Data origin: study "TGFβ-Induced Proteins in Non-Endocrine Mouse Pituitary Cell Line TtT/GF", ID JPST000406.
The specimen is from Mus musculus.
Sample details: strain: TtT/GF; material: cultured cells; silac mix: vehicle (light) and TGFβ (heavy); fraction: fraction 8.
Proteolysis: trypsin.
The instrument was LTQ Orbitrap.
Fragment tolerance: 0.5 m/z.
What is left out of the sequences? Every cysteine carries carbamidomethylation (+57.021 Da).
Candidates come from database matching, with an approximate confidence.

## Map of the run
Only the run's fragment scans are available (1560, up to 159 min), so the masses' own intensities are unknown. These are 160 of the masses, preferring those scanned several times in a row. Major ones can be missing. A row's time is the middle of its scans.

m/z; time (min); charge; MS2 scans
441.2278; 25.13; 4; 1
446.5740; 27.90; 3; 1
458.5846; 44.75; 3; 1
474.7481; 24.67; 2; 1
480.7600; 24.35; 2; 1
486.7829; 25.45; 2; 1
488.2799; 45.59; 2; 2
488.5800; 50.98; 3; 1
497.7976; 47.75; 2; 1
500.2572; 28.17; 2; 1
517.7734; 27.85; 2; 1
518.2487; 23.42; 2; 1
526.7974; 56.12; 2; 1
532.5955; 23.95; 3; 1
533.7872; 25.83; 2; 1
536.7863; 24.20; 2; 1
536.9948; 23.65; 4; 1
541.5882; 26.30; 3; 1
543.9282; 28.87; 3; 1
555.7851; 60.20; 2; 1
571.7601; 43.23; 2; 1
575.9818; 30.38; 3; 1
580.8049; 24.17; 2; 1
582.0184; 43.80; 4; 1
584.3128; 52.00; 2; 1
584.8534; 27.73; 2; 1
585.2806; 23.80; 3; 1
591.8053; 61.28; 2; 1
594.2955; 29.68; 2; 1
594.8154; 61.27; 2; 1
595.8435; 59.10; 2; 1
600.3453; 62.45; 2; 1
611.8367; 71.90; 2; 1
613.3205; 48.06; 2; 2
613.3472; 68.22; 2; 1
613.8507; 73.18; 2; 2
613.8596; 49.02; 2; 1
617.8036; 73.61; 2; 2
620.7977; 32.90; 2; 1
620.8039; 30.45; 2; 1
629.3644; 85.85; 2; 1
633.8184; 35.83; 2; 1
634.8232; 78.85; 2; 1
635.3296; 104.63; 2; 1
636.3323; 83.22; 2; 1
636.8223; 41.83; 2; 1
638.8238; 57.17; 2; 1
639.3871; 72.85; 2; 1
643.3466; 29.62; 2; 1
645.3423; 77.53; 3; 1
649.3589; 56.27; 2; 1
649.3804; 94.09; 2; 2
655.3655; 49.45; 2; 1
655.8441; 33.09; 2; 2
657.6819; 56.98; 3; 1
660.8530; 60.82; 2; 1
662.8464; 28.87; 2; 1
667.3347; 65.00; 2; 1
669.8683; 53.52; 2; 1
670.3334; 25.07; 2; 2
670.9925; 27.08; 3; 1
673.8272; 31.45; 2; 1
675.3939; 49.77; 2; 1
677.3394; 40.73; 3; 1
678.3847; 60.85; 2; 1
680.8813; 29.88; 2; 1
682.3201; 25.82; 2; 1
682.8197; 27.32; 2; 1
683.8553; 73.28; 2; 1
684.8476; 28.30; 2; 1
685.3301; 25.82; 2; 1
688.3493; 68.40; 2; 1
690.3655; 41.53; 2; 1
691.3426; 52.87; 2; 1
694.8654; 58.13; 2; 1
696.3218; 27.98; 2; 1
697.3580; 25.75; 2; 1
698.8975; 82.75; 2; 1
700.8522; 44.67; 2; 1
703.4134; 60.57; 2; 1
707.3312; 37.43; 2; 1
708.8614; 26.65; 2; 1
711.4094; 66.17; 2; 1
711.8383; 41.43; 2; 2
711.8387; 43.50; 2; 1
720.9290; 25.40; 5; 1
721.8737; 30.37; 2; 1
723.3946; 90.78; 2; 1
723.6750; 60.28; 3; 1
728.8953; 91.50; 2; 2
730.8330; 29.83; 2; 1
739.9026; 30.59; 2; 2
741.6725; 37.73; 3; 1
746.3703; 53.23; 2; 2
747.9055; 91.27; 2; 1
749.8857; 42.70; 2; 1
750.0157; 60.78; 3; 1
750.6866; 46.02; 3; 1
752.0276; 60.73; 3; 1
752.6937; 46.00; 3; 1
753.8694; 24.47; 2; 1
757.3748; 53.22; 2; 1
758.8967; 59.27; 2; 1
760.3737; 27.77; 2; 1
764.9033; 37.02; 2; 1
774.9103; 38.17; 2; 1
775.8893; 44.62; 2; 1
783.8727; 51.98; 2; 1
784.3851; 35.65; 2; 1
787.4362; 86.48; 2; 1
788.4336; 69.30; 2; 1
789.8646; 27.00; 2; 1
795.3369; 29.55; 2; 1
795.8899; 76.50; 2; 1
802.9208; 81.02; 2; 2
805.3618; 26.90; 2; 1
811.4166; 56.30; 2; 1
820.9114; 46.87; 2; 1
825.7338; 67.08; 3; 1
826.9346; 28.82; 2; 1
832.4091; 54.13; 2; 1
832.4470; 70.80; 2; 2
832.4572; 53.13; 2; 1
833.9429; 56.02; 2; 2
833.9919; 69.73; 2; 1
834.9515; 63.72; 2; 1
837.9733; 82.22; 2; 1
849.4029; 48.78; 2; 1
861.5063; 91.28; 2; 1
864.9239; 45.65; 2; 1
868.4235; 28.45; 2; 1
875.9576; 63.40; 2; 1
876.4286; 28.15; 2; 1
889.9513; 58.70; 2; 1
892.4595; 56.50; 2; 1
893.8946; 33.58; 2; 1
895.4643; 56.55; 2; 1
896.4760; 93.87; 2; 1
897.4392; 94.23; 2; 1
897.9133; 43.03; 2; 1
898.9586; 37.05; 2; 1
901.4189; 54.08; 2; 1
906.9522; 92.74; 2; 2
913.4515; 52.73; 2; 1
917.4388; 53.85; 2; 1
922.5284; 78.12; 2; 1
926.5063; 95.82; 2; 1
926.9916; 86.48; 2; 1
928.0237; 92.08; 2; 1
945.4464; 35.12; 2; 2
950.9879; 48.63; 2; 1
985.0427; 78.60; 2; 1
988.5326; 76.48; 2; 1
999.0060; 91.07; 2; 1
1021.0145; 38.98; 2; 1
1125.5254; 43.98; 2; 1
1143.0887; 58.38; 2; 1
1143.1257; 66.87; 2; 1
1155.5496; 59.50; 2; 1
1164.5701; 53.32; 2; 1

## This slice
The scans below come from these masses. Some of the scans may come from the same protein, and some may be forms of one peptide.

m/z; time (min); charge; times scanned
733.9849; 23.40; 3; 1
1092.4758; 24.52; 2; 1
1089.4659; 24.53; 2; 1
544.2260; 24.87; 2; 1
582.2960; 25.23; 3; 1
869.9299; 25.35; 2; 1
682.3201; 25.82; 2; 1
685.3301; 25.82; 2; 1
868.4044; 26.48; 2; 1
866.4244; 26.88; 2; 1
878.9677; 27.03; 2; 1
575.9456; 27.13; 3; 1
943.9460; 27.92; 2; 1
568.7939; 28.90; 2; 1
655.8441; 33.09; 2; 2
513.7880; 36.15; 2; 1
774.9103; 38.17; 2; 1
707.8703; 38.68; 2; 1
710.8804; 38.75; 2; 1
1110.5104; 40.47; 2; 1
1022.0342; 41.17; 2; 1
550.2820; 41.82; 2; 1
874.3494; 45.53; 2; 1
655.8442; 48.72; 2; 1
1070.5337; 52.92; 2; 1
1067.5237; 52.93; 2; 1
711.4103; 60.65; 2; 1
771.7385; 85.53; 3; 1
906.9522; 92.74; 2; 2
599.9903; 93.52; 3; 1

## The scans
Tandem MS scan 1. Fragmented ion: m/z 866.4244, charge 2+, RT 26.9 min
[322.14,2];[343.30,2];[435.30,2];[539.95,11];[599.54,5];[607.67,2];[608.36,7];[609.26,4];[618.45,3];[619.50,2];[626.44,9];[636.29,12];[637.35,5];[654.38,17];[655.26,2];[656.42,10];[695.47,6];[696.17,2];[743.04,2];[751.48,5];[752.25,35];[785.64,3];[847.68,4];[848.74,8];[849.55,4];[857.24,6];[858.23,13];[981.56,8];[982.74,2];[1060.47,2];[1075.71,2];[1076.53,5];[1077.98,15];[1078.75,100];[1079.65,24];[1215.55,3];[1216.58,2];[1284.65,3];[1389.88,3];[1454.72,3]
ID: NDISSHPPVEGSYAPR[Label:13C(6)] (very high, 99%)
Source protein: Staphylococcal nuclease domain-containing protein 1 (Snd1, Q78PY7)
Marked peaks:
343.30: b3
539.95: y10^2
599.54: y5
608.36: y11^2
626.44: a6
636.29: b6-H2O
654.38: b6
655.26: b6+i
656.42: y6
695.47: y13^2
743.04: y14-H2O^2
751.48: b7
752.25: y14^2
785.64: y7
848.74: b8
849.55: b8+i
981.56: y9
982.74: y9+i
1076.53: b10
1078.75: y10
1079.65: y10+i
1215.55: y11
1216.58: y11+i
1284.65: y12-H2O
1389.88: y13
1454.72: b14

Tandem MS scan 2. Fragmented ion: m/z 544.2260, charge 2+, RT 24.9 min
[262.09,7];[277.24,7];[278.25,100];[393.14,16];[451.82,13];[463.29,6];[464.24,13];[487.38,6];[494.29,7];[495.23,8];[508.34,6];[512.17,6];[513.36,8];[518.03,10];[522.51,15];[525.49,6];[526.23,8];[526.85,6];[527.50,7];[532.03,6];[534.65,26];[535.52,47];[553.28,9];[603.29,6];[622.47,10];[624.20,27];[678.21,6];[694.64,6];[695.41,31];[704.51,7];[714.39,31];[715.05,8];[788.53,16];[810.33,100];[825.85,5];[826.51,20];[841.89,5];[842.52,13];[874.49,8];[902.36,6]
ID: NM[Oxidation]MAACDPR[Label:13C(6)] (moderate, 80%); NMM[Oxidation]AACDPR[Label:13C(6)] (very low, 20%)
Source protein: Tubulin beta-5 chain (Tubb5, P99024) (or a close relative)
Marked peaks under the best match:
262.09: b2
277.24: y4^2
278.25: y2
393.14: b3 or y3
464.24: b4
487.38: y8^2
535.52: prec-H2O^2
553.28: y4
624.20: y5
695.41: y6
810.33: b7
826.51: y7

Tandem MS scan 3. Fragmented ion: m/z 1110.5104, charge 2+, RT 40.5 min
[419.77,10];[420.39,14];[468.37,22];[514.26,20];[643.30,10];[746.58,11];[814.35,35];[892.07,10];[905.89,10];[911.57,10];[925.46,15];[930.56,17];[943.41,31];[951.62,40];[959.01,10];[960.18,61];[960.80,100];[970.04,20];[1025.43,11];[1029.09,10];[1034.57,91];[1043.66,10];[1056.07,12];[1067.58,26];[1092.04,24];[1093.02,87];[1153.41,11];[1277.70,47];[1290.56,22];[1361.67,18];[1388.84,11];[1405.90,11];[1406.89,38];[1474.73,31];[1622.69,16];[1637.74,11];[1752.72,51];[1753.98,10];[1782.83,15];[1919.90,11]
ID: YHHCTDEPLHAIYDSVEK[Label:13C(6)] (very high, 99%)
Source protein: Asparagine synthetase [glutamine-hydrolyzing] (Asns, Q61024)
Marked peaks:
468.37: y4
746.58: y6
814.35: b6
892.07: y15^2
911.57: b15-H2O^2
925.46: b7-H2O
930.56: y8
943.41: b7
951.62: y16-H2O^2
960.80: y16^2
970.04: b16^2
1029.09: y17^2
1034.57: b17^2
1067.58: y9
1153.41: b9
1277.70: y11
1290.56: b10
1361.67: b11
1388.84: y12-H2O
1406.89: y12
1474.73: b12
1637.74: b13
1752.72: b14
1782.83: y15
1919.90: y16

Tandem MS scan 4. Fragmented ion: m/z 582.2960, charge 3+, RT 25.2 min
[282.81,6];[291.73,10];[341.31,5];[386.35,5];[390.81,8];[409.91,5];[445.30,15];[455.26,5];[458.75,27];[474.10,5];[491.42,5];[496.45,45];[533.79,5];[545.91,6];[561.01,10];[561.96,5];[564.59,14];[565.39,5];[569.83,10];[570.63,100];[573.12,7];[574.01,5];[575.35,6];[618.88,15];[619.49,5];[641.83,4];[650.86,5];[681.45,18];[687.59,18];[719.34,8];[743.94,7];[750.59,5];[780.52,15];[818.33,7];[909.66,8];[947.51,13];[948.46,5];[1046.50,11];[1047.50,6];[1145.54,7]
ID: EEIHNNVEVVHTYR[Label:13C(6)] (very high, 99%)
Source protein: Protein NDRG1 (Ndrg1, Q62433)
Marked peaks:
291.73: y4^2
341.31: y5^2
390.81: y6^2
409.91: b7-H2O^2
445.30: y3
455.26: y7^2
458.75: y11^3
491.42: b4-H2O
496.45: y12^3
618.88: y10^2
641.83: b11-H2O^2
650.86: b11^2
681.45: y5
687.59: y11^2
719.34: b6-H2O
743.94: y12^2
780.52: y6
909.66: y7
947.51: b8-H2O
1046.50: b9-H2O
1145.54: b10-H2O

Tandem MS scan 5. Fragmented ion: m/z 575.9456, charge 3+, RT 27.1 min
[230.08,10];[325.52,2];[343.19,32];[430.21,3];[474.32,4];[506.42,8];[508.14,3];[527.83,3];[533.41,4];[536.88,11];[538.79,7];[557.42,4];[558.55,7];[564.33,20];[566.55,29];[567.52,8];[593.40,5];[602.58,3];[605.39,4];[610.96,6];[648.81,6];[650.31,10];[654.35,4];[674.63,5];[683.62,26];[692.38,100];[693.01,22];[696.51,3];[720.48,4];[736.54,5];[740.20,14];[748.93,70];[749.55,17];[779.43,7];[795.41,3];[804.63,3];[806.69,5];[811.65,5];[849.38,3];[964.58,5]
Relative to scan 1, this peptide measures about 6.02 Da lighter. Shared peaks include scan 1's b6. Shifted by that mass, divided by the ion's charge: that scan's y5 to 593.40, y6 to 650.31, y7 to 779.43, y10^2 to 536.88, y11^2 to 605.39.
ID: NDISSHPPVEGSYAPR (very high, 99%)
Source protein: Staphylococcal nuclease domain-containing protein 1 (Snd1, Q78PY7)
Marked peaks:
230.08: b2
343.19: y3 or b3
430.21: b4
474.32: b9^2
506.42: y4
527.83: y10-H2O^2
536.88: y10^2
538.79: b10^2
593.40: y5
605.39: y11^2
610.96: b12^2
648.81: y12^2
650.31: y6
654.35: b6
683.62: b13-H2O^2 or y13-H2O^2
692.38: y13^2 or b13^2
748.93: y14^2
779.43: y7

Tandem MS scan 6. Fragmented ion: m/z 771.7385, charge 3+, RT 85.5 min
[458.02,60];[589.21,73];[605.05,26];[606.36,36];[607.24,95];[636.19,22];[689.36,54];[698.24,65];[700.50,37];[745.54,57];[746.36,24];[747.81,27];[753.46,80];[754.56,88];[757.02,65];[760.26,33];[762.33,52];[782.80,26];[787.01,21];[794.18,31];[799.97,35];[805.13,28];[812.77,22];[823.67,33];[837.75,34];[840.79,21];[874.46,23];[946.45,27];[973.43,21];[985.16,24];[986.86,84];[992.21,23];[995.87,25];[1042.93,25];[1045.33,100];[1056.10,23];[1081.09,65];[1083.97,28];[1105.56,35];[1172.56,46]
ID: TTPYQIACGISQGLADNTVVAK[Label:13C(6)] (low, 60%)
Source protein: Threonine--tRNA ligase 1, cytoplasmic (Tars1, Q9D0R2), if the peptide is right
Marked peaks:
605.05: y12^2
689.36: b13^2
823.67: y8
946.45: b18^2
992.21: b9
995.87: b19^2
1045.33: b20^2
1056.10: y20^2
1081.09: b21^2
1105.56: b10

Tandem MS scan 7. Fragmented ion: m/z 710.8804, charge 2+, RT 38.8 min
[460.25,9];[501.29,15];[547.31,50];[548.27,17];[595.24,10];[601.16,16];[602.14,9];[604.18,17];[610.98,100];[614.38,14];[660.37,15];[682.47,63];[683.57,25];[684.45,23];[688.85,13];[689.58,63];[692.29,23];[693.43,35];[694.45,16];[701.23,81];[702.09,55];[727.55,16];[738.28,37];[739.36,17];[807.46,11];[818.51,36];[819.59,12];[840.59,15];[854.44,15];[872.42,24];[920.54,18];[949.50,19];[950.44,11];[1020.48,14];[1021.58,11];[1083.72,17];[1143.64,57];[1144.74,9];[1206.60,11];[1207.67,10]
ID: AEHDQLLLNYAK[Label:13C(6)] (very high, 99%)
Source protein: Lamin-B1 (Lmnb1, P14733)
Marked peaks:
501.29: y4
610.98: y10^2
614.38: y5
727.55: y6
807.46: b7
840.59: y7
920.54: b8
1083.72: y9

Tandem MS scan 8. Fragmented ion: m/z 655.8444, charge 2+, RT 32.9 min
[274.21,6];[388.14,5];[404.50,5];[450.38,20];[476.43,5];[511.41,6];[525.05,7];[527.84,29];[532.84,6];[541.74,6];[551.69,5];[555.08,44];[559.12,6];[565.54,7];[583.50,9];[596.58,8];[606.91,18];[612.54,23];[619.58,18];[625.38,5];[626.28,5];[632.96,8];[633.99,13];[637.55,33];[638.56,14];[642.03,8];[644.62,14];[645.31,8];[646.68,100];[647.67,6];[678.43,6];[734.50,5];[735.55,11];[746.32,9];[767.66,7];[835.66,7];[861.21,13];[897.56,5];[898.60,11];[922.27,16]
ID: NVAQYGLDPATR[Label:13C(6)] (moderate, 70%)
Source protein: [F-actin]-monooxygenase MICAL1 (Mical1, Q8VDP3), if the peptide is right
Marked peaks:
450.38: y4
565.54: y5
646.68: prec-H2O^2
678.43: y6
735.55: y7
746.32: b7
898.60: y8

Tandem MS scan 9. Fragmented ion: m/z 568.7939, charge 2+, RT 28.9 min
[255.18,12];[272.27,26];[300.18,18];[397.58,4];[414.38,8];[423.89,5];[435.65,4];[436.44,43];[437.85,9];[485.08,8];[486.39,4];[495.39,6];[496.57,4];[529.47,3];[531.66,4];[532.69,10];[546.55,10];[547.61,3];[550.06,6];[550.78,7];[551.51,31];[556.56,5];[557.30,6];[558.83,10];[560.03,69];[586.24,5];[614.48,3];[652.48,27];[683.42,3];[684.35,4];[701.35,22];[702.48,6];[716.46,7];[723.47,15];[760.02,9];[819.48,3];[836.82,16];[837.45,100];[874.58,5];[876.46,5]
ID: WINATDPSAR[Label:13C(6)] (very high, 99%)
Source protein: Asparagine synthetase [glutamine-hydrolyzing] (Asns, Q61024)
Marked peaks:
272.27: a2
300.18: b2
414.38: b3
436.44: y4
485.08: b4
551.51: y5
560.03: prec-H2O^2
586.24: b5
652.48: y6
683.42: b6-H2O
684.35: b6-NH3
701.35: b6
702.48: b6+i
723.47: y7
819.48: y8-H2O
837.45: y8

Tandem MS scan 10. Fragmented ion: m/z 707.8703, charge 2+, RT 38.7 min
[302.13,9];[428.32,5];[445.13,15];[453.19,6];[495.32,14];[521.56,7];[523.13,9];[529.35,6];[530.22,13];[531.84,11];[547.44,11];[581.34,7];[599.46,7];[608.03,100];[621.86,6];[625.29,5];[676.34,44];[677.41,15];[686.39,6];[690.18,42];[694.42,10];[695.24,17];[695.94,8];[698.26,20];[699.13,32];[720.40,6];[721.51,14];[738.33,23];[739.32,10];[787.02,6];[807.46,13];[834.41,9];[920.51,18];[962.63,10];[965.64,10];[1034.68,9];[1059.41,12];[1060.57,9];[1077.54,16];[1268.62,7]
Relative to scan 7, this peptide measures about 6.02 Da lighter. Recurring here: that scan's b7 and b8. Moved by the same mass, divided by the ion's charge: that scan's y4 to 495.32, y6 to 721.51, y9 to 1077.54, y10^2 to 608.03.
ID: AEHDQLLLNYAK (very high, 99%)
Source protein: Lamin-B1 (Lmnb1, P14733)
Marked peaks:
453.19: b4
495.32: y4
581.34: b5
608.03: y10^2
676.34: b6-H2O
677.41: b6-H2O+i
694.42: b6
699.13: prec-H2O^2
721.51: y6
807.46: b7
920.51: b8
962.63: y8
1034.68: b9
1077.54: y9
1268.62: b11

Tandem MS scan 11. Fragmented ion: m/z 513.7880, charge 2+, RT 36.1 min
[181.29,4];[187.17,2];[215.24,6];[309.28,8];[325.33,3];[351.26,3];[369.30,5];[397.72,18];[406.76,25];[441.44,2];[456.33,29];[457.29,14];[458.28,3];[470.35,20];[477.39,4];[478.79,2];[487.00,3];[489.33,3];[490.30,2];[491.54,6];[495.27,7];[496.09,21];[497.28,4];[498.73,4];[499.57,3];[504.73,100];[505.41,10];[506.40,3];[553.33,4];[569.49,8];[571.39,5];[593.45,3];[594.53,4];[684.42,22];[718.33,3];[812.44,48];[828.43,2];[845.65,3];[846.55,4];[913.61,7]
ID: ITQDIFQR[Label:13C(6)] (very high, 99%)
Source protein: Methionine--tRNA ligase, cytoplasmic (Mars1, Q68FL6)
Marked peaks:
181.29: y1
187.17: a2
215.24: b2
309.28: y2
325.33: b3-H2O
397.72: y6-H2O^2
406.76: y6^2
456.33: y3
458.28: b4
504.73: prec-H2O^2
553.33: b5-H2O
569.49: y4
571.39: b5
684.42: y5
718.33: b6
812.44: y6
828.43: b7-H2O
846.55: b7
913.61: y7

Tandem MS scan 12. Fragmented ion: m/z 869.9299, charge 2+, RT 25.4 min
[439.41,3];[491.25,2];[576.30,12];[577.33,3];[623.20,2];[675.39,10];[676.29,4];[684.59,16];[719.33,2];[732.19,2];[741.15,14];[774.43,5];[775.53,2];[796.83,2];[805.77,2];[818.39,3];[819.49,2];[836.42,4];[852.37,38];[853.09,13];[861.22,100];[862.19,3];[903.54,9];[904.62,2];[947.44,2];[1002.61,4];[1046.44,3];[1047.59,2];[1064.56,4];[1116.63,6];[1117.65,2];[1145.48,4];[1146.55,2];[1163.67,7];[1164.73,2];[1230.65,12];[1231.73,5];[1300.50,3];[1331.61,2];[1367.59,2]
Compared with scan 4, this peptide measures about 6.02 Da lighter. Moved by the same mass, divided by the ion's charge: scan 4's y3 to 439.41, y5 to 675.39, y6 to 774.43, y7 to 903.54, y11^2 to 684.59.
ID: EEIHNNVEVVHTYR (very high, 99%)
Source protein: Protein NDRG1 (Ndrg1, Q62433)
Marked peaks:
439.41: y3
491.25: b4-H2O
576.30: y4
577.33: y4+i
675.39: y5
676.29: y5+i
684.59: y11^2
719.33: b6-H2O
741.15: y12^2
774.43: y6
775.53: y6+i
818.39: b7-H2O
836.42: b7
861.22: prec-H2O^2
903.54: y7
904.62: y7+i
947.44: b8-H2O
1002.61: y8
1046.44: b9-H2O
1064.56: b9
1116.63: y9
1117.65: y9+i
1145.48: b10-H2O
1163.67: b10
1164.73: b10+i
1230.65: y10
1231.73: y10+i

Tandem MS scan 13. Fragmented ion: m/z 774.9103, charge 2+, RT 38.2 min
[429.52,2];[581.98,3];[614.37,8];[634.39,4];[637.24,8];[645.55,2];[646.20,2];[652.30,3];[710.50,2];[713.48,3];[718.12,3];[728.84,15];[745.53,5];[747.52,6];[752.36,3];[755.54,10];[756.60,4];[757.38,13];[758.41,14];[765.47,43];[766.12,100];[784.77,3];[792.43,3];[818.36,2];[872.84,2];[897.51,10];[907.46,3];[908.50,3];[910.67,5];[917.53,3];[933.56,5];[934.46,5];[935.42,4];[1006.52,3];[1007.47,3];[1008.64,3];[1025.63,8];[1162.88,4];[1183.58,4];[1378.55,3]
ID: EEQHQLAVNAYLK[Label:13C(6)] (very high, 99%)
Source protein: Eukaryotic translation initiation factor 3 subunit A (Eif3a, P23116)
Marked peaks:
581.98: y10^2
614.37: y5
634.39: b5-H2O
652.30: b5
710.50: y12^2
713.48: y6
747.52: b6-H2O
765.47: b6
766.12: prec-H2O^2
818.36: b7-H2O
897.51: y8
907.46: a8
917.53: b8-H2O
1025.63: y9
1162.88: y10
1378.55: b12-H2O

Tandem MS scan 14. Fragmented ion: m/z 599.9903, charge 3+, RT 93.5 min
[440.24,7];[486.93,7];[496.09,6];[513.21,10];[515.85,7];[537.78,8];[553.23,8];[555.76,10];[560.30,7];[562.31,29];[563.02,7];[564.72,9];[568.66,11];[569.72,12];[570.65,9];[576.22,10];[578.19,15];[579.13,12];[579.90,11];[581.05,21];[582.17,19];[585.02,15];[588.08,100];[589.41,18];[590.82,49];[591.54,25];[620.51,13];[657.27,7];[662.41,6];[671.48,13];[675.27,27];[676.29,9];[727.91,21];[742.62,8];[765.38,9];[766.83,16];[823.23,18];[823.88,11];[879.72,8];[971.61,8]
ID: SCENLAPFSTALQLLK[Label:13C(6)] (low, 55%)
Source protein: Aminoacyl tRNA synthase complex-interacting multifunctional protein 2 (Aimp2, Q8R010), if the peptide is right
Marked peaks:
440.24: y8^2
562.31: y10^2
620.51: y5
657.27: b6-H2O
675.27: b6
676.29: b6+i
766.83: b14^2
823.88: b15^2
879.72: y8

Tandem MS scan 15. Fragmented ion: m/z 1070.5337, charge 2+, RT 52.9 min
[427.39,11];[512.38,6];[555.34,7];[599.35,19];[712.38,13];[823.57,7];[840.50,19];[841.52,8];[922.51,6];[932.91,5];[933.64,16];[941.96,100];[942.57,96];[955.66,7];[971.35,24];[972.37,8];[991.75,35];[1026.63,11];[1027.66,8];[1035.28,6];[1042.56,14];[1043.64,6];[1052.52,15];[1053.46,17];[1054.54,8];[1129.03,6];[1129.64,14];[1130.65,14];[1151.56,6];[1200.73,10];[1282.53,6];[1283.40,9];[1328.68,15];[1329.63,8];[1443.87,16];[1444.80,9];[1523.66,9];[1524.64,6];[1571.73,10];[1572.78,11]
ID: ASVPTIQDQASAMQLSQCAK[Label:13C(6)] (very high, 99%)
Source protein: Talin-1 (Tln1, P26039)
Marked peaks:
512.38: y4
599.35: y5
712.38: y6
823.57: y7-NH3
840.50: y7
841.52: y7+i
922.51: b9-H2O
932.91: y17-H2O^2
941.96: y17^2
971.35: y8
972.37: y8+i
991.75: y18^2
1035.28: y19^2
1042.56: y9
1043.64: y9+i
1129.64: y10
1151.56: b12-H2O
1200.73: y11
1282.53: b13-H2O
1328.68: y12
1329.63: y12+i
1443.87: y13
1444.80: y13+i
1571.73: y14
1572.78: y14+i

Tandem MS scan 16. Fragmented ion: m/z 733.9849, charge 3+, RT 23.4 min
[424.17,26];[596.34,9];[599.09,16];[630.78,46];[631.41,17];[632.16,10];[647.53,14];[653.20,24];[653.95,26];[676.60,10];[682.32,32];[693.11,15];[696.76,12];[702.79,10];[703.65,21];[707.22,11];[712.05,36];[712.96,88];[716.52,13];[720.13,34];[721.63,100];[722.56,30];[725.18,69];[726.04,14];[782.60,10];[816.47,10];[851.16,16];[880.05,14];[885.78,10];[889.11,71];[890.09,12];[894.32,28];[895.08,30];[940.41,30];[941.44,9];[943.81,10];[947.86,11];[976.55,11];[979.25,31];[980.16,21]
ID: LEAVSHTSDM[Oxidation]HCGYGDSPSK[Label:13C(6)] (high, 95%)
Source protein: Adenylyl cyclase-associated protein 1 (Cap1, P40124)
Marked peaks:
424.17: y4
596.34: y6
630.78: y11^2
693.11: b12^2
721.63: b13^2
782.60: y14^2
816.47: y8
851.16: y15^2
880.05: b16-H2O^2
889.11: b16^2
894.32: y16^2
940.41: b9
941.44: b9+i
943.81: y17^2
976.55: y9
979.25: y18^2

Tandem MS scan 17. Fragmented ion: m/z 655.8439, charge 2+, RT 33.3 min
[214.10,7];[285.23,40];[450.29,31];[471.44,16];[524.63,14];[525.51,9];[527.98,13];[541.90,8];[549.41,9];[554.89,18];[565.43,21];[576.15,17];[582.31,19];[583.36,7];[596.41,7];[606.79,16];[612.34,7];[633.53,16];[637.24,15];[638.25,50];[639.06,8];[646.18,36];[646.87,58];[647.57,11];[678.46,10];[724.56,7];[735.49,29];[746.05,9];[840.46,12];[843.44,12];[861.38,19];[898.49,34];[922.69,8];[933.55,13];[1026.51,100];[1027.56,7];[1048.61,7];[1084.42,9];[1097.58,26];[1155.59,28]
ID: NVAQYGLDPATR[Label:13C(6)] (very high, 99%)
Source protein: [F-actin]-monooxygenase MICAL1 (Mical1, Q8VDP3)
Marked peaks:
214.10: b2
285.23: b3
450.29: y4
549.41: y10^2
565.43: y5
576.15: b5
633.53: b6
646.87: prec-H2O^2
678.46: y6
735.49: y7
843.44: b8-H2O
861.38: b8
898.49: y8
1026.51: y9
1027.56: y9+i
1097.58: y10

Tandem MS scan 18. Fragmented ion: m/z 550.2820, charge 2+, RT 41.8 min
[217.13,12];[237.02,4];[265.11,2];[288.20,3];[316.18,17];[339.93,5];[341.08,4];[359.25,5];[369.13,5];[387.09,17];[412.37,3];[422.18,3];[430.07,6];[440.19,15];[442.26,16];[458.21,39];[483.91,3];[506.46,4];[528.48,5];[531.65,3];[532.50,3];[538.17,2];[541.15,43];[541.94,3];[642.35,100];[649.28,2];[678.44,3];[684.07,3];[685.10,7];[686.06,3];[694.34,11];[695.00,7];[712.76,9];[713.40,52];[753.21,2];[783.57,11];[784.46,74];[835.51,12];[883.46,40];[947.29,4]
ID: TDVAAPFGGMK[Label:13C(6)] (very high, 99%)
Source protein: Mitochondrial 10-formyltetrahydrofolate dehydrogenase (Aldh1l2, Q8K009)
Marked peaks:
217.13: b2
288.20: a3
316.18: b3
359.25: a4
369.13: b4-H2O
387.09: b4
440.19: b5-H2O
442.26: y9^2
458.21: b5
541.15: prec-H2O^2
642.35: y6
713.40: y7
784.46: y8
883.46: y9
947.29: b10

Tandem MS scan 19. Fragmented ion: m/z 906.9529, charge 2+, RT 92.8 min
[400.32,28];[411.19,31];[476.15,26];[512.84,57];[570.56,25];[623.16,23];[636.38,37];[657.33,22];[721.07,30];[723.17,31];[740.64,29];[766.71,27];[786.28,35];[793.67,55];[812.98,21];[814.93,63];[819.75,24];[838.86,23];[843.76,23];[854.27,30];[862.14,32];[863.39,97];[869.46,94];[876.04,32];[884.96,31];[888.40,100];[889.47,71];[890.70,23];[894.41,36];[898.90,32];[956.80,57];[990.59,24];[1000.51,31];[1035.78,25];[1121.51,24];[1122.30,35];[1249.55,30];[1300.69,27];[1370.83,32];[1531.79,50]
ID: ALYDTFSAFGNILSCK[Label:13C(6)] (very low, 25%)
Source protein: Polyadenylate-binding protein 1 (Pabpc1, P29341), if the peptide is right
Marked peaks:
400.32: y3
740.64: y6
814.93: y14^2
869.46: b8
898.90: prec-NH3^2
1249.55: y11
1300.69: b12

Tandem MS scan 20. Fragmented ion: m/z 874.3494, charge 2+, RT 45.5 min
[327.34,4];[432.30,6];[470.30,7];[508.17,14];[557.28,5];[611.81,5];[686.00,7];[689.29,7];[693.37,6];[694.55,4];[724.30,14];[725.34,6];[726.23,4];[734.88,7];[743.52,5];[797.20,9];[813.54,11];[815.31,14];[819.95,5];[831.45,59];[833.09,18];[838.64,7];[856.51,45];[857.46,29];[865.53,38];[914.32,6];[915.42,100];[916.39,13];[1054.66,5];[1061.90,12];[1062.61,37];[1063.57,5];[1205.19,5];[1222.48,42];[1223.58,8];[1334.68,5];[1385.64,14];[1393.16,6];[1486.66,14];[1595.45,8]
ID: CTTYCFPCTSDMAK[Label:13C(6)] (very high, 99%)
Source protein: SEC24 homolog D, COPII coat complex component (Sec24d, Q6NXL1)
Marked peaks:
470.30: y4
508.17: b4-H2O
557.28: y5
611.81: y10^2
686.00: b5
693.37: y11^2
734.88: y12-H2O^2
815.31: b6-H2O
833.09: b6
865.53: prec-H2O^2
915.42: y8
916.39: y8+i
1062.61: y9
1063.57: y9+i
1222.48: y10
1223.58: y10+i
1385.64: y11
1486.66: y12
1595.45: b13

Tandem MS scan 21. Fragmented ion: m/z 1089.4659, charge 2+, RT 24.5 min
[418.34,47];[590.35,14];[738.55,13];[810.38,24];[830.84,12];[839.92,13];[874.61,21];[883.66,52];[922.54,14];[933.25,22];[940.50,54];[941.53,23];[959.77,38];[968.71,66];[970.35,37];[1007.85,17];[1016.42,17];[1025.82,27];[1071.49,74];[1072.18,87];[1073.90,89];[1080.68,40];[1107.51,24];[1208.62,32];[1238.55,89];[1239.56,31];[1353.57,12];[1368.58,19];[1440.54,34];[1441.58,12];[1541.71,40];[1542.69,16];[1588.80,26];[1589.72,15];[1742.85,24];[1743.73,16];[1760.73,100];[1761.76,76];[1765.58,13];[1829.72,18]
Against scan 16, the neutral mass is about 22.02 Da lighter. Recurring here: that scan's b9. Moved by the same mass, divided by the ion's charge: that scan's y15^2 to 839.92, y16^2 to 883.66, y17^2 to 933.25, y18^2 to 968.71.
ID: LEAVSHTSDMHCGYGDSPSK (very high, 99%)
Source protein: Adenylyl cyclase-associated protein 1 (Cap1, P40124)
Marked peaks:
418.34: y4
590.35: y6
738.55: b7
810.38: y8
830.84: y15-H2O^2
839.92: y15^2
874.61: y16-H2O^2
883.66: y16^2
922.54: b9-H2O
933.25: y17^2
940.50: b9
941.53: b9+i
968.71: y18^2
970.35: y9
1016.42: b19^2
1071.49: b10
1080.68: prec-H2O^2
1107.51: y10
1208.62: b11
1238.55: y11
1239.56: y11+i
1353.57: y12
1368.58: b12
1440.54: y13
1441.58: y13+i
1541.71: y14
1542.69: y14+i
1588.80: b14
1589.72: b14+i
1742.85: b16-H2O
1743.73: b16-H2O+i
1760.73: b16
1761.76: b16+i
1765.58: y16
1829.72: b17-H2O

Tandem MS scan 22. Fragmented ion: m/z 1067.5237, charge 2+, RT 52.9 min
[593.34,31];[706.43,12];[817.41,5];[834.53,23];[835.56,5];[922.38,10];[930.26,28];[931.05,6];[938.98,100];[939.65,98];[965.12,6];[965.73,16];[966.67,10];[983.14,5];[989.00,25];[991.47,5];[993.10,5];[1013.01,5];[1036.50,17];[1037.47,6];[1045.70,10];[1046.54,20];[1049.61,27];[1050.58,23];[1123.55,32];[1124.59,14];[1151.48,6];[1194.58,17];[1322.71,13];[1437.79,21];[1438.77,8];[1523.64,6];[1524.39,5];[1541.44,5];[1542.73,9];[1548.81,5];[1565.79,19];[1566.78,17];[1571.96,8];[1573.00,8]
Compared with scan 15, the neutral mass is about 6.02 Da lighter. Shifted by that mass: scan 15's y5 to 593.34, y6 to 706.43, y7 to 834.53, y9 to 1036.50, y10 to 1123.55.
ID: ASVPTIQDQASAMQLSQCAK (very high, 99%)
Source protein: Talin-1 (Tln1, P26039)
Marked peaks:
593.34: y5
706.43: y6
817.41: y7-NH3
834.53: y7
835.56: y7+i
930.26: y17-H2O^2
938.98: y17^2
1036.50: y9
1037.47: y9+i
1123.55: y10
1124.59: y10+i
1194.58: y11
1322.71: y12
1437.79: y13
1438.77: y13+i
1548.81: y14-NH3
1565.79: y14
1566.78: y14+i

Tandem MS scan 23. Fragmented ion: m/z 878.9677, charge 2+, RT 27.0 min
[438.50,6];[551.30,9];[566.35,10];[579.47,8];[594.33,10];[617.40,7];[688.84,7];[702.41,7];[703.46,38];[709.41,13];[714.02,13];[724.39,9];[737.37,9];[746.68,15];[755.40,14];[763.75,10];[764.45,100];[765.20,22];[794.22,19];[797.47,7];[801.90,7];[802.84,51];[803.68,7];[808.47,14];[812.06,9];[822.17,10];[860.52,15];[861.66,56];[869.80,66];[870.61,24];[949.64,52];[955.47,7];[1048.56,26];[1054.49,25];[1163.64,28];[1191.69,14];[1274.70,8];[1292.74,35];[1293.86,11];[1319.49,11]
ID: NDTK[Label:13C(6)]EDVFVHQTAIK[Label:13C(6)] (very high, 99%)
Source protein: Y-box-binding protein 1 (Ybx1, P62960) (or a close relative)
Marked peaks:
438.50: y4
566.35: y5
594.33: b5
703.46: y6
709.41: b6
714.02: y12^2
746.68: b13^2
764.45: y13^2
802.84: y7 or b14^2
808.47: b7
822.17: y14^2
869.80: prec-H2O^2
949.64: y8
955.47: b8
1048.56: y9
1054.49: b9
1163.64: y10
1191.69: b10
1274.70: y11-H2O
1292.74: y11
1293.86: y11+i
1319.49: b11

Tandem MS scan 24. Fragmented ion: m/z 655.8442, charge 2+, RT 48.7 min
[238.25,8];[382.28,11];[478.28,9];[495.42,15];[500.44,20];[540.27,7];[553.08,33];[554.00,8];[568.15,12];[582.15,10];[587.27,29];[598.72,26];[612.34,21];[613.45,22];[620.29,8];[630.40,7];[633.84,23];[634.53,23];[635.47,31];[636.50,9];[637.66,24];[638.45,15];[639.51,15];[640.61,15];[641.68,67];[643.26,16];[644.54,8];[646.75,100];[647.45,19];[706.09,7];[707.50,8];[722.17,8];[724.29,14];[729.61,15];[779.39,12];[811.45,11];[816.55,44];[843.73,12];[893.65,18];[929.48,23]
ID: NPAVLSAASFDGR[Label:13C(6)] (very high, 99%)
Source protein: Protein transport protein Sec31A (Sec31a, Q3UPL0)
Marked peaks:
238.25: y2
382.28: b4
478.28: b5-NH3
495.42: b5
500.44: y4
587.27: y5
635.47: b7-H2O
636.50: b7-H2O+i
646.75: prec-H2O^2
707.50: b8-NH3
729.61: y7
811.45: b9
816.55: y8
929.48: y9

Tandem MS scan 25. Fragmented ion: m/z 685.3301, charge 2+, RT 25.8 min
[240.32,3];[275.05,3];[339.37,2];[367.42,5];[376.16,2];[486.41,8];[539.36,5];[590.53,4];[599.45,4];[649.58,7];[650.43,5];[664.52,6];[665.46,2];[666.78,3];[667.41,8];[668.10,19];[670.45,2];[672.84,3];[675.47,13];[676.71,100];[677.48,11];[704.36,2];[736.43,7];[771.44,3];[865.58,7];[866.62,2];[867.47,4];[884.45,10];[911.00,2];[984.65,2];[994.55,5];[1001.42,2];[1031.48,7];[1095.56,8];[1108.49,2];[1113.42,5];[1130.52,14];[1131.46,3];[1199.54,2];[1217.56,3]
ID: CNTEEHIFVSK[Label:13C(6)] (very high, 99%)
Source protein: Lysosome-associated membrane glycoprotein 1 (Lamp1, P11438)
Marked peaks:
240.32: y2
275.05: b2
339.37: y3
376.16: b3
486.41: y4
539.36: y9-H2O^2
599.45: y5
676.71: prec-H2O^2
736.43: y6
771.44: b6
865.58: y7
866.62: y7+i
867.47: b7-NH3
884.45: b7
994.55: y8
1031.48: b8
1095.56: y9
1130.52: b9
1131.46: b9+i
1199.54: b10-H2O
1217.56: b10

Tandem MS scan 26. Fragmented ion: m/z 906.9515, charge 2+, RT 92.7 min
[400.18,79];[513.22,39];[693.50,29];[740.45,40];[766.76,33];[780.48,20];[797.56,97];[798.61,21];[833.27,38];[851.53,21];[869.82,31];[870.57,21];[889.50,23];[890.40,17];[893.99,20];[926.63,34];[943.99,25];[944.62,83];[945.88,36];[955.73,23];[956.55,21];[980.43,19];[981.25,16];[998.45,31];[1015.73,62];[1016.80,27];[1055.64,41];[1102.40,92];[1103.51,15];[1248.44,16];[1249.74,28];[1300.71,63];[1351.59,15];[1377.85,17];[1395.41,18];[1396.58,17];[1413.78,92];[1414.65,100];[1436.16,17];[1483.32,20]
ID: ALYDTFSAFGNILSCK[Label:13C(6)] (very high, 99%)
Source protein: Polyadenylate-binding protein 1 (Pabpc1, P29341)
Marked peaks:
400.18: y3
513.22: y4
693.50: b6-H2O
740.45: y6
780.48: b7-H2O or y7-NH3
797.56: y7
851.53: b8-H2O
944.62: y8
1015.73: y9
1016.80: y9+i
1055.64: b10-H2O
1102.40: y10
1103.51: y10+i
1249.74: y11
1300.71: b12
1413.78: b13
1414.65: b13+i

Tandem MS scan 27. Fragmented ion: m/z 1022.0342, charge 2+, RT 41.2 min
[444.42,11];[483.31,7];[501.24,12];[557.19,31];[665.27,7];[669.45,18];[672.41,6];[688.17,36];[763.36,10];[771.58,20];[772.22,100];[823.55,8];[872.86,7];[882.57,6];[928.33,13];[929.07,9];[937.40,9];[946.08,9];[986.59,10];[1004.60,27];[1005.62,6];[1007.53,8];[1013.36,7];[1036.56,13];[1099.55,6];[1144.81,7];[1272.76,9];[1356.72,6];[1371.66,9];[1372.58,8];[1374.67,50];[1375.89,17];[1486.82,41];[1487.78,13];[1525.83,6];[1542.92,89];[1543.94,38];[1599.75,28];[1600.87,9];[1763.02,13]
ID: LGQSDPAPLQHQVDIYQK[Label:13C(6)] (very high, 99%)
Source protein: Transketolase (Tkt, P40142)
Marked peaks:
444.42: y3
483.31: b5-H2O
501.24: b5
557.19: y4
669.45: b7
672.41: y5
688.17: y11^2
771.58: y6
772.22: y13^2
882.57: y7-NH3
928.33: y16-H2O^2
946.08: b17^2
1007.53: b10
1013.36: prec-H2O^2
1036.56: y8
1144.81: b11
1272.76: b12
1356.72: y11-H2O
1371.66: b13
1372.58: b13+i
1374.67: y11
1486.82: b14
1487.78: b14+i
1525.83: y13-NH3
1542.92: y13
1543.94: y13+i
1599.75: b15
1600.87: b15+i
1763.02: b16

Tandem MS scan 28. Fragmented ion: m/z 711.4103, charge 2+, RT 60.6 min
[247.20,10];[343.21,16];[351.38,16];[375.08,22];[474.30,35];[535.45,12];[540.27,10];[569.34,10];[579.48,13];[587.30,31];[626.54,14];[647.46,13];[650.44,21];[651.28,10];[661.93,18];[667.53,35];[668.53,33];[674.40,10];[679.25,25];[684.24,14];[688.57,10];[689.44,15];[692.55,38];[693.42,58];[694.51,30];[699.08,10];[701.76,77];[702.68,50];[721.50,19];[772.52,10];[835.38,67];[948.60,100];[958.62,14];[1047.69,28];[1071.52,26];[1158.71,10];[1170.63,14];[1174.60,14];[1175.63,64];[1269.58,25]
ID: VM[Oxidation]QVLNADAIVVK[Label:13C(6)] (very high, 99%)
Source protein: Staphylococcal nuclease domain-containing protein 1 (Snd1, Q78PY7)
Marked peaks:
247.20: b2
351.38: y3
375.08: b3
474.30: b4
535.45: y5
569.34: b5-H2O
579.48: y11-H2O^2
587.30: b5
650.44: y6
651.28: y6+i
661.93: y12^2
684.24: b6-NH3
721.50: y7
772.52: b7
835.38: y8
948.60: y9
958.62: b9
1047.69: y10
1071.52: b10
1158.71: y11-NH3
1170.63: b11
1175.63: y11
1269.58: b12

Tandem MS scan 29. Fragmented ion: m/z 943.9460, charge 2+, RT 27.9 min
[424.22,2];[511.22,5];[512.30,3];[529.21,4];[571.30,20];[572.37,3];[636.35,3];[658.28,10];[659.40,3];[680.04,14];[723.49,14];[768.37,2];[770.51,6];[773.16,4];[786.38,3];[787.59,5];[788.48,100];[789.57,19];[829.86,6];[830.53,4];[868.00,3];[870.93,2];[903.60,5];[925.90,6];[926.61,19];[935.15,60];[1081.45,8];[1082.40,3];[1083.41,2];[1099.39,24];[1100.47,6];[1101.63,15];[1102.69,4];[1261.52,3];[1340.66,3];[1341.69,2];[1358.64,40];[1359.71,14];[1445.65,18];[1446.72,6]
ID: EVNVSPCPTDPCQLHK[Label:13C(6)] (very high, 99%)
Source protein: NPC intracellular cholesterol transporter 2 (Npc2, Q9Z0J0)
Marked peaks:
424.22: b4-H2O
511.22: b5-H2O
529.21: b5
680.04: y11^2
723.49: y12^2
768.37: b7-H2O
770.51: y6-H2O
786.38: b7
788.48: y6
789.57: y6+i
829.86: y14^2
868.00: b15^2
903.60: y7
935.15: prec-H2O^2
1081.45: b10-H2O
1099.39: b10
1100.47: b10+i
1101.63: y9
1102.69: y9+i
1261.52: y10
1340.66: y11-H2O
1358.64: y11
1359.71: y11+i
1445.65: y12
1446.72: y12+i

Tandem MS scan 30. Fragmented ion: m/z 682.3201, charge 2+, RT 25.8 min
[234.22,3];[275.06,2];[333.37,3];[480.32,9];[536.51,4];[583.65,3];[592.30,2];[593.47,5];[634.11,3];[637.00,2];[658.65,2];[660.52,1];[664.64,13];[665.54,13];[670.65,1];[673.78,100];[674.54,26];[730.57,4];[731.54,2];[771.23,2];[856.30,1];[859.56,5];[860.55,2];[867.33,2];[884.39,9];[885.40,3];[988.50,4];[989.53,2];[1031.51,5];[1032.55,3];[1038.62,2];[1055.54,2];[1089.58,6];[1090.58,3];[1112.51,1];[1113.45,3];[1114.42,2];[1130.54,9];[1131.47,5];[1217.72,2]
Compared with scan 25, this peptide measures about 6.02 Da lighter. The peaks in common include scan 25's b6, b7, b8 and b9. Shifted by that mass: that scan's y2 to 234.22, y3 to 333.37, y4 to 480.32, y5 to 593.47, y6 to 730.57.
ID: CNTEEHIFVSK (very high, 99%)
Source protein: Lysosome-associated membrane glycoprotein 1 (Lamp1, P11438)
Marked peaks:
234.22: y2
333.37: y3
480.32: y4
536.51: y9-H2O^2
593.47: y5
673.78: prec-H2O^2
730.57: y6
731.54: y6+i
771.23: b6
859.56: y7
860.55: y7+i
867.33: b7-NH3
884.39: b7
885.40: b7+i
988.50: y8
989.53: y8+i
1031.51: b8
1032.55: b8+i
1089.58: y9
1090.58: y9+i
1112.51: b9-H2O
1113.45: b9-NH3
1114.42: b9-NH3+i
1130.54: b9
1131.47: b9+i

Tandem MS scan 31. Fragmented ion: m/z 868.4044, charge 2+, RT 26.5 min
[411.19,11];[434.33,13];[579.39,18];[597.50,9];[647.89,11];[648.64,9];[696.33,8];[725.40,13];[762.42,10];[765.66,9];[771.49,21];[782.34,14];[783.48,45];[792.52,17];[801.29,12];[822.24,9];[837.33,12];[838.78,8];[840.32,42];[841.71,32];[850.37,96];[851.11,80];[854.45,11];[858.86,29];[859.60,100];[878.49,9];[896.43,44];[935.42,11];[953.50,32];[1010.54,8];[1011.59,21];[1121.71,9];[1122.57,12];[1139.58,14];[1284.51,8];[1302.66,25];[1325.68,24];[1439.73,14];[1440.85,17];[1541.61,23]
ID: GHTDSVQDISFDHSGK[Label:13C(6)] (very high, 99%)
Source protein: Platelet-activating factor acetylhydrolase IB subunit beta (Pafah1b1, P63005)
Marked peaks:
411.19: b4
434.33: y4
579.39: b6-H2O
597.50: b6
696.33: y6
725.40: b7
762.42: y14-H2O^2
771.49: y14^2
783.48: y7
792.52: b15^2
840.32: b8
859.60: prec-H2O^2
878.49: y8-H2O
896.43: y8
935.42: b9-H2O
953.50: b9
1011.59: y9
1122.57: y10-NH3
1139.58: y10
1302.66: b12
1325.68: y12
1439.73: b13
1440.85: y13

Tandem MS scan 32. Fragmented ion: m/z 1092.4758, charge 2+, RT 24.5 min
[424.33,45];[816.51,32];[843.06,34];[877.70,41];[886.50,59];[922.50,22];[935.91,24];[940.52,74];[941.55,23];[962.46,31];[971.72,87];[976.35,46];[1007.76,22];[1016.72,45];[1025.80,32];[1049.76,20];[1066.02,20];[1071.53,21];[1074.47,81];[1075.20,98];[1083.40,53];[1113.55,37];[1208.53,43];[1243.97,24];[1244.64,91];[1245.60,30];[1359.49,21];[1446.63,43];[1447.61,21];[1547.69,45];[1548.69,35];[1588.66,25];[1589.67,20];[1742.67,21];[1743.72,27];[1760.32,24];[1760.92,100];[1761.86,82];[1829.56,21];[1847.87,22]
Against scan 21, this peptide measures about 6.02 Da heavier. Recurring here: scan 21's b9, b10, b11, b14, b16 and b19^2. Moved by the same mass: scan 21's y4 to 424.33, y8 to 816.51, y9 to 976.35, y10 to 1113.55, y11 to 1244.64.
ID: LEAVSHTSDMHCGYGDSPSK[Label:13C(6)] (very high, 99%)
Source protein: Adenylyl cyclase-associated protein 1 (Cap1, P40124)
Marked peaks:
424.33: y4
816.51: y8
843.06: y15^2
886.50: y16^2
922.50: b9-H2O
935.91: y17^2
940.52: b9
941.55: b9+i
971.72: y18^2
976.35: y9
1007.76: b19-H2O^2
1016.72: b19^2
1071.53: b10
1083.40: prec-H2O^2
1113.55: y10
1208.53: b11
1244.64: y11
1245.60: y11+i
1359.49: y12
1446.63: y13
1447.61: y13+i
1547.69: y14
1548.69: y14+i
1588.66: b14
1589.67: b14+i
1742.67: b16-H2O
1760.92: b16
1761.86: b16+i
1847.87: b17

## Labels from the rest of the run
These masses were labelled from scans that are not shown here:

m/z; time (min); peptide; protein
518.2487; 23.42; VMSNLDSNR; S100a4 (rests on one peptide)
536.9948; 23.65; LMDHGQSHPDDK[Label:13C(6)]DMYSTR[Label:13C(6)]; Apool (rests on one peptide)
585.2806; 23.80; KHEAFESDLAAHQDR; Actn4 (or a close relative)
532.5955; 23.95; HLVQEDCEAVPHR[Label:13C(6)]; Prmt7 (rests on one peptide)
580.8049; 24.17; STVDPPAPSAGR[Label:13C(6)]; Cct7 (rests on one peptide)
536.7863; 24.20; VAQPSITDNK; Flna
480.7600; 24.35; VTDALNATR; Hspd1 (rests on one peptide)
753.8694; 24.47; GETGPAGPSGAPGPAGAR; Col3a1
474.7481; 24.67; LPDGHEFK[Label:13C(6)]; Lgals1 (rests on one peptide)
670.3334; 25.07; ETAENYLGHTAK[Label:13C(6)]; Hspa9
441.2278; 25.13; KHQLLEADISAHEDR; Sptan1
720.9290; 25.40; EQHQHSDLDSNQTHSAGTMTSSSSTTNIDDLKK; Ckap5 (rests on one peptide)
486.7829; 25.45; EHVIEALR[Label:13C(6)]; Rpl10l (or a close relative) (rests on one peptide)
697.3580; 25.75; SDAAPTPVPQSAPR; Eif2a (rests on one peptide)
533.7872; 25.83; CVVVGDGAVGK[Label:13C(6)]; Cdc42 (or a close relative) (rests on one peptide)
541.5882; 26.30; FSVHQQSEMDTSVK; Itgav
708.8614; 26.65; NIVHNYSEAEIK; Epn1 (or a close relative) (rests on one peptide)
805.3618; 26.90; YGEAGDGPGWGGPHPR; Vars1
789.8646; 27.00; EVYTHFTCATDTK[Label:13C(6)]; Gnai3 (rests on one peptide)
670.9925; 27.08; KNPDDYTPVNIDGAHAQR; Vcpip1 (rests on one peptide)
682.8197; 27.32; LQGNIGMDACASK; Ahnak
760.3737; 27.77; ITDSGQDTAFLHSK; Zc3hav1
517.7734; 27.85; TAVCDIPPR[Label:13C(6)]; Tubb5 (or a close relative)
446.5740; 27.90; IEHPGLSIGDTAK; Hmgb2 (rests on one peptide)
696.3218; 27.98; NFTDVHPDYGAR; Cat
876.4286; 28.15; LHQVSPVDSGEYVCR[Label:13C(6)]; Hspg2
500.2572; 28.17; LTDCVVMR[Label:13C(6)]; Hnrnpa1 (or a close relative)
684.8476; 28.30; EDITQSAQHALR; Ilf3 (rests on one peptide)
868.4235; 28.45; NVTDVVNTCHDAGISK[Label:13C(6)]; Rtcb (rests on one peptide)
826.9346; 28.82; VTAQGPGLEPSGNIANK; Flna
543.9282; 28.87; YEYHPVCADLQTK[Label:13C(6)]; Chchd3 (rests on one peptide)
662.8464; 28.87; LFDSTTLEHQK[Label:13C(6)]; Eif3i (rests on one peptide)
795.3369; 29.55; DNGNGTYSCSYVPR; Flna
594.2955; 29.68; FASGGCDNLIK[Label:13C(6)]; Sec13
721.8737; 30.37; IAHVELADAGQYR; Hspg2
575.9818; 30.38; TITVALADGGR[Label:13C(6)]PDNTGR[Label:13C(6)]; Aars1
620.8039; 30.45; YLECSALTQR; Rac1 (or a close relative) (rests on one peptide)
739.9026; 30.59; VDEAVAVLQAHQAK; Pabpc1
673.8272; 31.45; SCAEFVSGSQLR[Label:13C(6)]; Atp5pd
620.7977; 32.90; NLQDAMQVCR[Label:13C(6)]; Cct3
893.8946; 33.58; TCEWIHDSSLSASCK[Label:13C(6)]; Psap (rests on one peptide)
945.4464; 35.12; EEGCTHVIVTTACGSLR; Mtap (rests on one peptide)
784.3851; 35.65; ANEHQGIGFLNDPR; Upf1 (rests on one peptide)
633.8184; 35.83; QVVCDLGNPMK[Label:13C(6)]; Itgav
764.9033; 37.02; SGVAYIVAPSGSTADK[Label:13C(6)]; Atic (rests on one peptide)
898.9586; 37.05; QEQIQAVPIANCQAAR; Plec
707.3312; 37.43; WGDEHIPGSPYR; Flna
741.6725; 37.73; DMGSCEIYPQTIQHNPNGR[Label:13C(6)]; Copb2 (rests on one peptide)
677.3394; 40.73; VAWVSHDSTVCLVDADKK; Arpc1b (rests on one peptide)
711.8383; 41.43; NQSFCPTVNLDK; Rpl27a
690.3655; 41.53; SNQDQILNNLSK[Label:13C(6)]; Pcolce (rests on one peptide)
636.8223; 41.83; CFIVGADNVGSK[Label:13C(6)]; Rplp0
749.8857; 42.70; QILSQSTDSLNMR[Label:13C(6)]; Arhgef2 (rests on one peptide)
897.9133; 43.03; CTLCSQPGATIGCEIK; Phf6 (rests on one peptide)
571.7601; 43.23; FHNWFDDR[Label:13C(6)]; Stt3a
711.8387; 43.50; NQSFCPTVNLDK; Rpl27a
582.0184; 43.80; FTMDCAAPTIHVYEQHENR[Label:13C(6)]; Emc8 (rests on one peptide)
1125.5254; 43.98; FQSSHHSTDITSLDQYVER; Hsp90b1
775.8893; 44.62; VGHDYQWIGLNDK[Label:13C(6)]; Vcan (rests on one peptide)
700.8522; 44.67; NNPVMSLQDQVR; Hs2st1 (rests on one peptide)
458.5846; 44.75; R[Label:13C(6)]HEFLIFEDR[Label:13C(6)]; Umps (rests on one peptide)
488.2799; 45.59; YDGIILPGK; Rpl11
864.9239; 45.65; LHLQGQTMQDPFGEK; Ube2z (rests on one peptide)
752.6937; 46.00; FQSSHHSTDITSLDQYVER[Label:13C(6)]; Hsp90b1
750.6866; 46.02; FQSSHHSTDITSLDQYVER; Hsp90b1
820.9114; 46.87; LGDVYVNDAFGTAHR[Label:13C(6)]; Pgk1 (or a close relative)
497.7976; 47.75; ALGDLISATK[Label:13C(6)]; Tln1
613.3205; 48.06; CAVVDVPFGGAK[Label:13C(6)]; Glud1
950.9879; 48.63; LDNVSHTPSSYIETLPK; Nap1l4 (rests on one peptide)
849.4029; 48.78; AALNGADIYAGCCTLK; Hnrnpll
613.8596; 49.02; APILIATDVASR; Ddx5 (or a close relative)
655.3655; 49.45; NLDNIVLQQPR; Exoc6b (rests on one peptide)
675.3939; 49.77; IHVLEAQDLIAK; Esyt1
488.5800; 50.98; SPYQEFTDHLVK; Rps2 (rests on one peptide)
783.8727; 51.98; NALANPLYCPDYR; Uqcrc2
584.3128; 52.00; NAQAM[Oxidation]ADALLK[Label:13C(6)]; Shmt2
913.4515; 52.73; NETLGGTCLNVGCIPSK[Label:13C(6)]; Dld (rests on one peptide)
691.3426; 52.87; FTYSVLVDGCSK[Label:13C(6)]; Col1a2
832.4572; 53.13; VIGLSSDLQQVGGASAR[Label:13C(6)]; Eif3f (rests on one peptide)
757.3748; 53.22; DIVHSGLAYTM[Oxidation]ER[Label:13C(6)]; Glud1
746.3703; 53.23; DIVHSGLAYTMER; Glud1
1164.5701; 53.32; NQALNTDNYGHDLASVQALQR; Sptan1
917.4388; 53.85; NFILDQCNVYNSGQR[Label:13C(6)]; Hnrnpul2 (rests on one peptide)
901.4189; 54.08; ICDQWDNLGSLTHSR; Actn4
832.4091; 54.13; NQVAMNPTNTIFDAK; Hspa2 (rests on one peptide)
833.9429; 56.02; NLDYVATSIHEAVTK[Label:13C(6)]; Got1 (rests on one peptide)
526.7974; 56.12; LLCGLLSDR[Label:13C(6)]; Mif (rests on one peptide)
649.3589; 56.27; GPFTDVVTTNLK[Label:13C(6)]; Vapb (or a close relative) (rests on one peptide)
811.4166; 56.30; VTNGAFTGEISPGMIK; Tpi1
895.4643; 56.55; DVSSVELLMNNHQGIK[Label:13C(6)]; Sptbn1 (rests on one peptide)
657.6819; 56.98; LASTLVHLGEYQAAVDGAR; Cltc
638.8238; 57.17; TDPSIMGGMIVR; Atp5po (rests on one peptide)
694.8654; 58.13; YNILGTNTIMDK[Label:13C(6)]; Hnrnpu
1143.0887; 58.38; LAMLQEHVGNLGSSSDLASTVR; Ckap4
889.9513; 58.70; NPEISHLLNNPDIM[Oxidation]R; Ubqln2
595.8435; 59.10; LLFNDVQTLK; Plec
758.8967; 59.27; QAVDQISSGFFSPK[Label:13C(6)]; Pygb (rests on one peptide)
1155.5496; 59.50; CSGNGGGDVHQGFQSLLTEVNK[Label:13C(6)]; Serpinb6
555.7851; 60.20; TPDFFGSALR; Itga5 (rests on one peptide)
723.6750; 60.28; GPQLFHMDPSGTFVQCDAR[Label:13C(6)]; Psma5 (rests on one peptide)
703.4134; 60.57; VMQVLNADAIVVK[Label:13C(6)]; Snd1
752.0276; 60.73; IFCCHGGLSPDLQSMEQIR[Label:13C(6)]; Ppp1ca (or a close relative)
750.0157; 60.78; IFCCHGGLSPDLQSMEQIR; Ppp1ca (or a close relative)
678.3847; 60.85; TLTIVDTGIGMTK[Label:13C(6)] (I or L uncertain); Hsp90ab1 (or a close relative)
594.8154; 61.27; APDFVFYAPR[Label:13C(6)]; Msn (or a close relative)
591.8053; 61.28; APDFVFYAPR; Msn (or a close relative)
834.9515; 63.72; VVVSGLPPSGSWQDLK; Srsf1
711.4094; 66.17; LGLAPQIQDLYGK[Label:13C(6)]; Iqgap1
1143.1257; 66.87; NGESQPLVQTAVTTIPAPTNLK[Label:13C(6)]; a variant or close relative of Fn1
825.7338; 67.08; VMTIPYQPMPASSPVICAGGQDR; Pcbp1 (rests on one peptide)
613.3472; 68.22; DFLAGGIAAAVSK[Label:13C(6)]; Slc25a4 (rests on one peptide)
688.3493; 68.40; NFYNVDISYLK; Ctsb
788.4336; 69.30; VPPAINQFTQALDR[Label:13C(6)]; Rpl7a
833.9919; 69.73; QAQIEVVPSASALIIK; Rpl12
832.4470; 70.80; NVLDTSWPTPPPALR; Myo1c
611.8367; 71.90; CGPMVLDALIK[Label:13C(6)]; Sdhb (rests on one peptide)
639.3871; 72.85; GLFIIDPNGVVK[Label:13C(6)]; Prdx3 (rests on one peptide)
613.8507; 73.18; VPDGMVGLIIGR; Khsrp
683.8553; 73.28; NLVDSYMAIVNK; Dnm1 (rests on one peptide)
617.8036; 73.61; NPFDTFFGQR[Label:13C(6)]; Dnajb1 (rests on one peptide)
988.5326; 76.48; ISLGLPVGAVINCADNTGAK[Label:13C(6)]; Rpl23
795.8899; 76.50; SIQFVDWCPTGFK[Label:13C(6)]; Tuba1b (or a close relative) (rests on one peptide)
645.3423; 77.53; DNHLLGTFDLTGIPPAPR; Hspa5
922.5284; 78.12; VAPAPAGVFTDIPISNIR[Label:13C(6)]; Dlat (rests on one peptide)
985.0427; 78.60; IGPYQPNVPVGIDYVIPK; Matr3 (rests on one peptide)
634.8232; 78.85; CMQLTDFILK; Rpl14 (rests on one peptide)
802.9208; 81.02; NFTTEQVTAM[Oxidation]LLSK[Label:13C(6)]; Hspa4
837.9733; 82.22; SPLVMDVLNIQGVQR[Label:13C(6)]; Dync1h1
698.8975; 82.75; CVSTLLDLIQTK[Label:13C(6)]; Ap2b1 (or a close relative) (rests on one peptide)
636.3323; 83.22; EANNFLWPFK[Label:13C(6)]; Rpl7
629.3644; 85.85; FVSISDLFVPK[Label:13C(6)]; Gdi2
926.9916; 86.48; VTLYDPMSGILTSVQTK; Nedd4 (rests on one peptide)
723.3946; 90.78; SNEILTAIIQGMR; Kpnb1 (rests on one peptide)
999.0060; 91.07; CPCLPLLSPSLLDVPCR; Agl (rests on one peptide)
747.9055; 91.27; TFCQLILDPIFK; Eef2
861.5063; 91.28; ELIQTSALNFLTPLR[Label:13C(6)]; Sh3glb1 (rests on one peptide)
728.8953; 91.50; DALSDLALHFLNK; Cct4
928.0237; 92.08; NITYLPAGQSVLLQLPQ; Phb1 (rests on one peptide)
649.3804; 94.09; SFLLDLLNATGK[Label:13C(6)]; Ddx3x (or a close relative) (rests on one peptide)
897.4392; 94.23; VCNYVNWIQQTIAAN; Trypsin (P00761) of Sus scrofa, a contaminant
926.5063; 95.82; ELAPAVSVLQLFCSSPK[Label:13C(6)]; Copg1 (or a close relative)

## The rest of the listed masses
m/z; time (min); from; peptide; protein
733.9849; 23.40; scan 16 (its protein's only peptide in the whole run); LEAVSHTSDM[Oxidation]HCGYGDSPSK[Label:13C(6)]; Cap1 (rests on one peptide)
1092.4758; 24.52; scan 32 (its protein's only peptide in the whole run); LEAVSHTSDMHCGYGDSPSK[Label:13C(6)]; Cap1 (rests on one peptide)
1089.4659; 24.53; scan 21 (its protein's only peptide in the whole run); LEAVSHTSDMHCGYGDSPSK; Cap1 (rests on one peptide)
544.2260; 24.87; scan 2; NM[Oxidation]MAACDPR[Label:13C(6)] (site uncertain); Tubb5 (or a close relative)
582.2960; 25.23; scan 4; EEIHNNVEVVHTYR[Label:13C(6)]; Ndrg1
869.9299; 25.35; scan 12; EEIHNNVEVVHTYR; Ndrg1
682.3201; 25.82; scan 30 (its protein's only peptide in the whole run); CNTEEHIFVSK; Lamp1 (rests on one peptide)
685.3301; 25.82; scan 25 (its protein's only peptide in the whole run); CNTEEHIFVSK[Label:13C(6)]; Lamp1 (rests on one peptide)
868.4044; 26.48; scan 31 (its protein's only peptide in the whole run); GHTDSVQDISFDHSGK[Label:13C(6)]; Pafah1b1 (rests on one peptide)
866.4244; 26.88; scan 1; NDISSHPPVEGSYAPR[Label:13C(6)]; Snd1
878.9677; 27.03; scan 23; NDTK[Label:13C(6)]EDVFVHQTAIK[Label:13C(6)]; Ybx1 (or a close relative)
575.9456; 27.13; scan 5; NDISSHPPVEGSYAPR; Snd1
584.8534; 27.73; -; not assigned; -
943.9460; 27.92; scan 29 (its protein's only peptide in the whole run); EVNVSPCPTDPCQLHK[Label:13C(6)]; Npc2 (rests on one peptide)
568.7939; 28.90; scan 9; WINATDPSAR[Label:13C(6)]; Asns
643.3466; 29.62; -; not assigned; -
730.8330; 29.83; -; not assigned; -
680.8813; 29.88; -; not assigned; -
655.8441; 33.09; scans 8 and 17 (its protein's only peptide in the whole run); NVAQYGLDPATR[Label:13C(6)]; Mical1 (rests on one peptide)
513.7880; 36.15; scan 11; ITQDIFQR[Label:13C(6)]; Mars1
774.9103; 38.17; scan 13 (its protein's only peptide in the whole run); EEQHQLAVNAYLK[Label:13C(6)]; Eif3a (rests on one peptide)
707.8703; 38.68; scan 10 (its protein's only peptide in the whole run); AEHDQLLLNYAK; Lmnb1 (rests on one peptide)
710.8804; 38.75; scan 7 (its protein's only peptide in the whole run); AEHDQLLLNYAK[Label:13C(6)]; Lmnb1 (rests on one peptide)
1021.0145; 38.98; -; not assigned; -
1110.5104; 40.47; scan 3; YHHCTDEPLHAIYDSVEK[Label:13C(6)]; Asns
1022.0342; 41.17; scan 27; LGQSDPAPLQHQVDIYQK[Label:13C(6)]; Tkt
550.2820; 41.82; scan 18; TDVAAPFGGMK[Label:13C(6)]; Aldh1l2
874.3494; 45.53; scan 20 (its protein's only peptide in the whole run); CTTYCFPCTSDMAK[Label:13C(6)]; Sec24d (rests on one peptide)
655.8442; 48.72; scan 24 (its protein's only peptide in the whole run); NPAVLSAASFDGR[Label:13C(6)]; Sec31a (rests on one peptide)
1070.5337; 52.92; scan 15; ASVPTIQDQASAMQLSQCAK[Label:13C(6)]; Tln1
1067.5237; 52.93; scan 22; ASVPTIQDQASAMQLSQCAK; Tln1
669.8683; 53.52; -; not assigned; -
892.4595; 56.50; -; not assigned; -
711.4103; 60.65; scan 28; VM[Oxidation]QVLNADAIVVK[Label:13C(6)]; Snd1
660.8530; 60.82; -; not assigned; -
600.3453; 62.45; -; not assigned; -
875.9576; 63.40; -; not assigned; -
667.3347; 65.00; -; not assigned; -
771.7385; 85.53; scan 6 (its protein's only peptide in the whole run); TTPYQIACGISQGLADNTVVAK[Label:13C(6)] (uncertain); Tars1, if the peptide is right (rests on one peptide)
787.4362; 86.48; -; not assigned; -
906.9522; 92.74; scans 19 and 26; ALYDTFSAFGNILSCK[Label:13C(6)]; Pabpc1
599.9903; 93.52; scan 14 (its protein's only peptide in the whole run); SCENLAPFSTALQLLK[Label:13C(6)] (uncertain); Aimp2, if the peptide is right (rests on one peptide)
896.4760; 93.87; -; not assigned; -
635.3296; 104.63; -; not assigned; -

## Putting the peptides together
- Scans 1, 5 and 28: 2 peptides of Staphylococcal nuclease domain-containing protein 1 (Snd1, Q78PY7). These scans cover residues 347-359 and 716-731 of its 910 residues.
- Scans 3 and 9: 2 peptides of Asparagine synthetase [glutamine-hydrolyzing] (Asns, Q61024). These scans cover residues 204-221 and 541-550 of its 561 residues.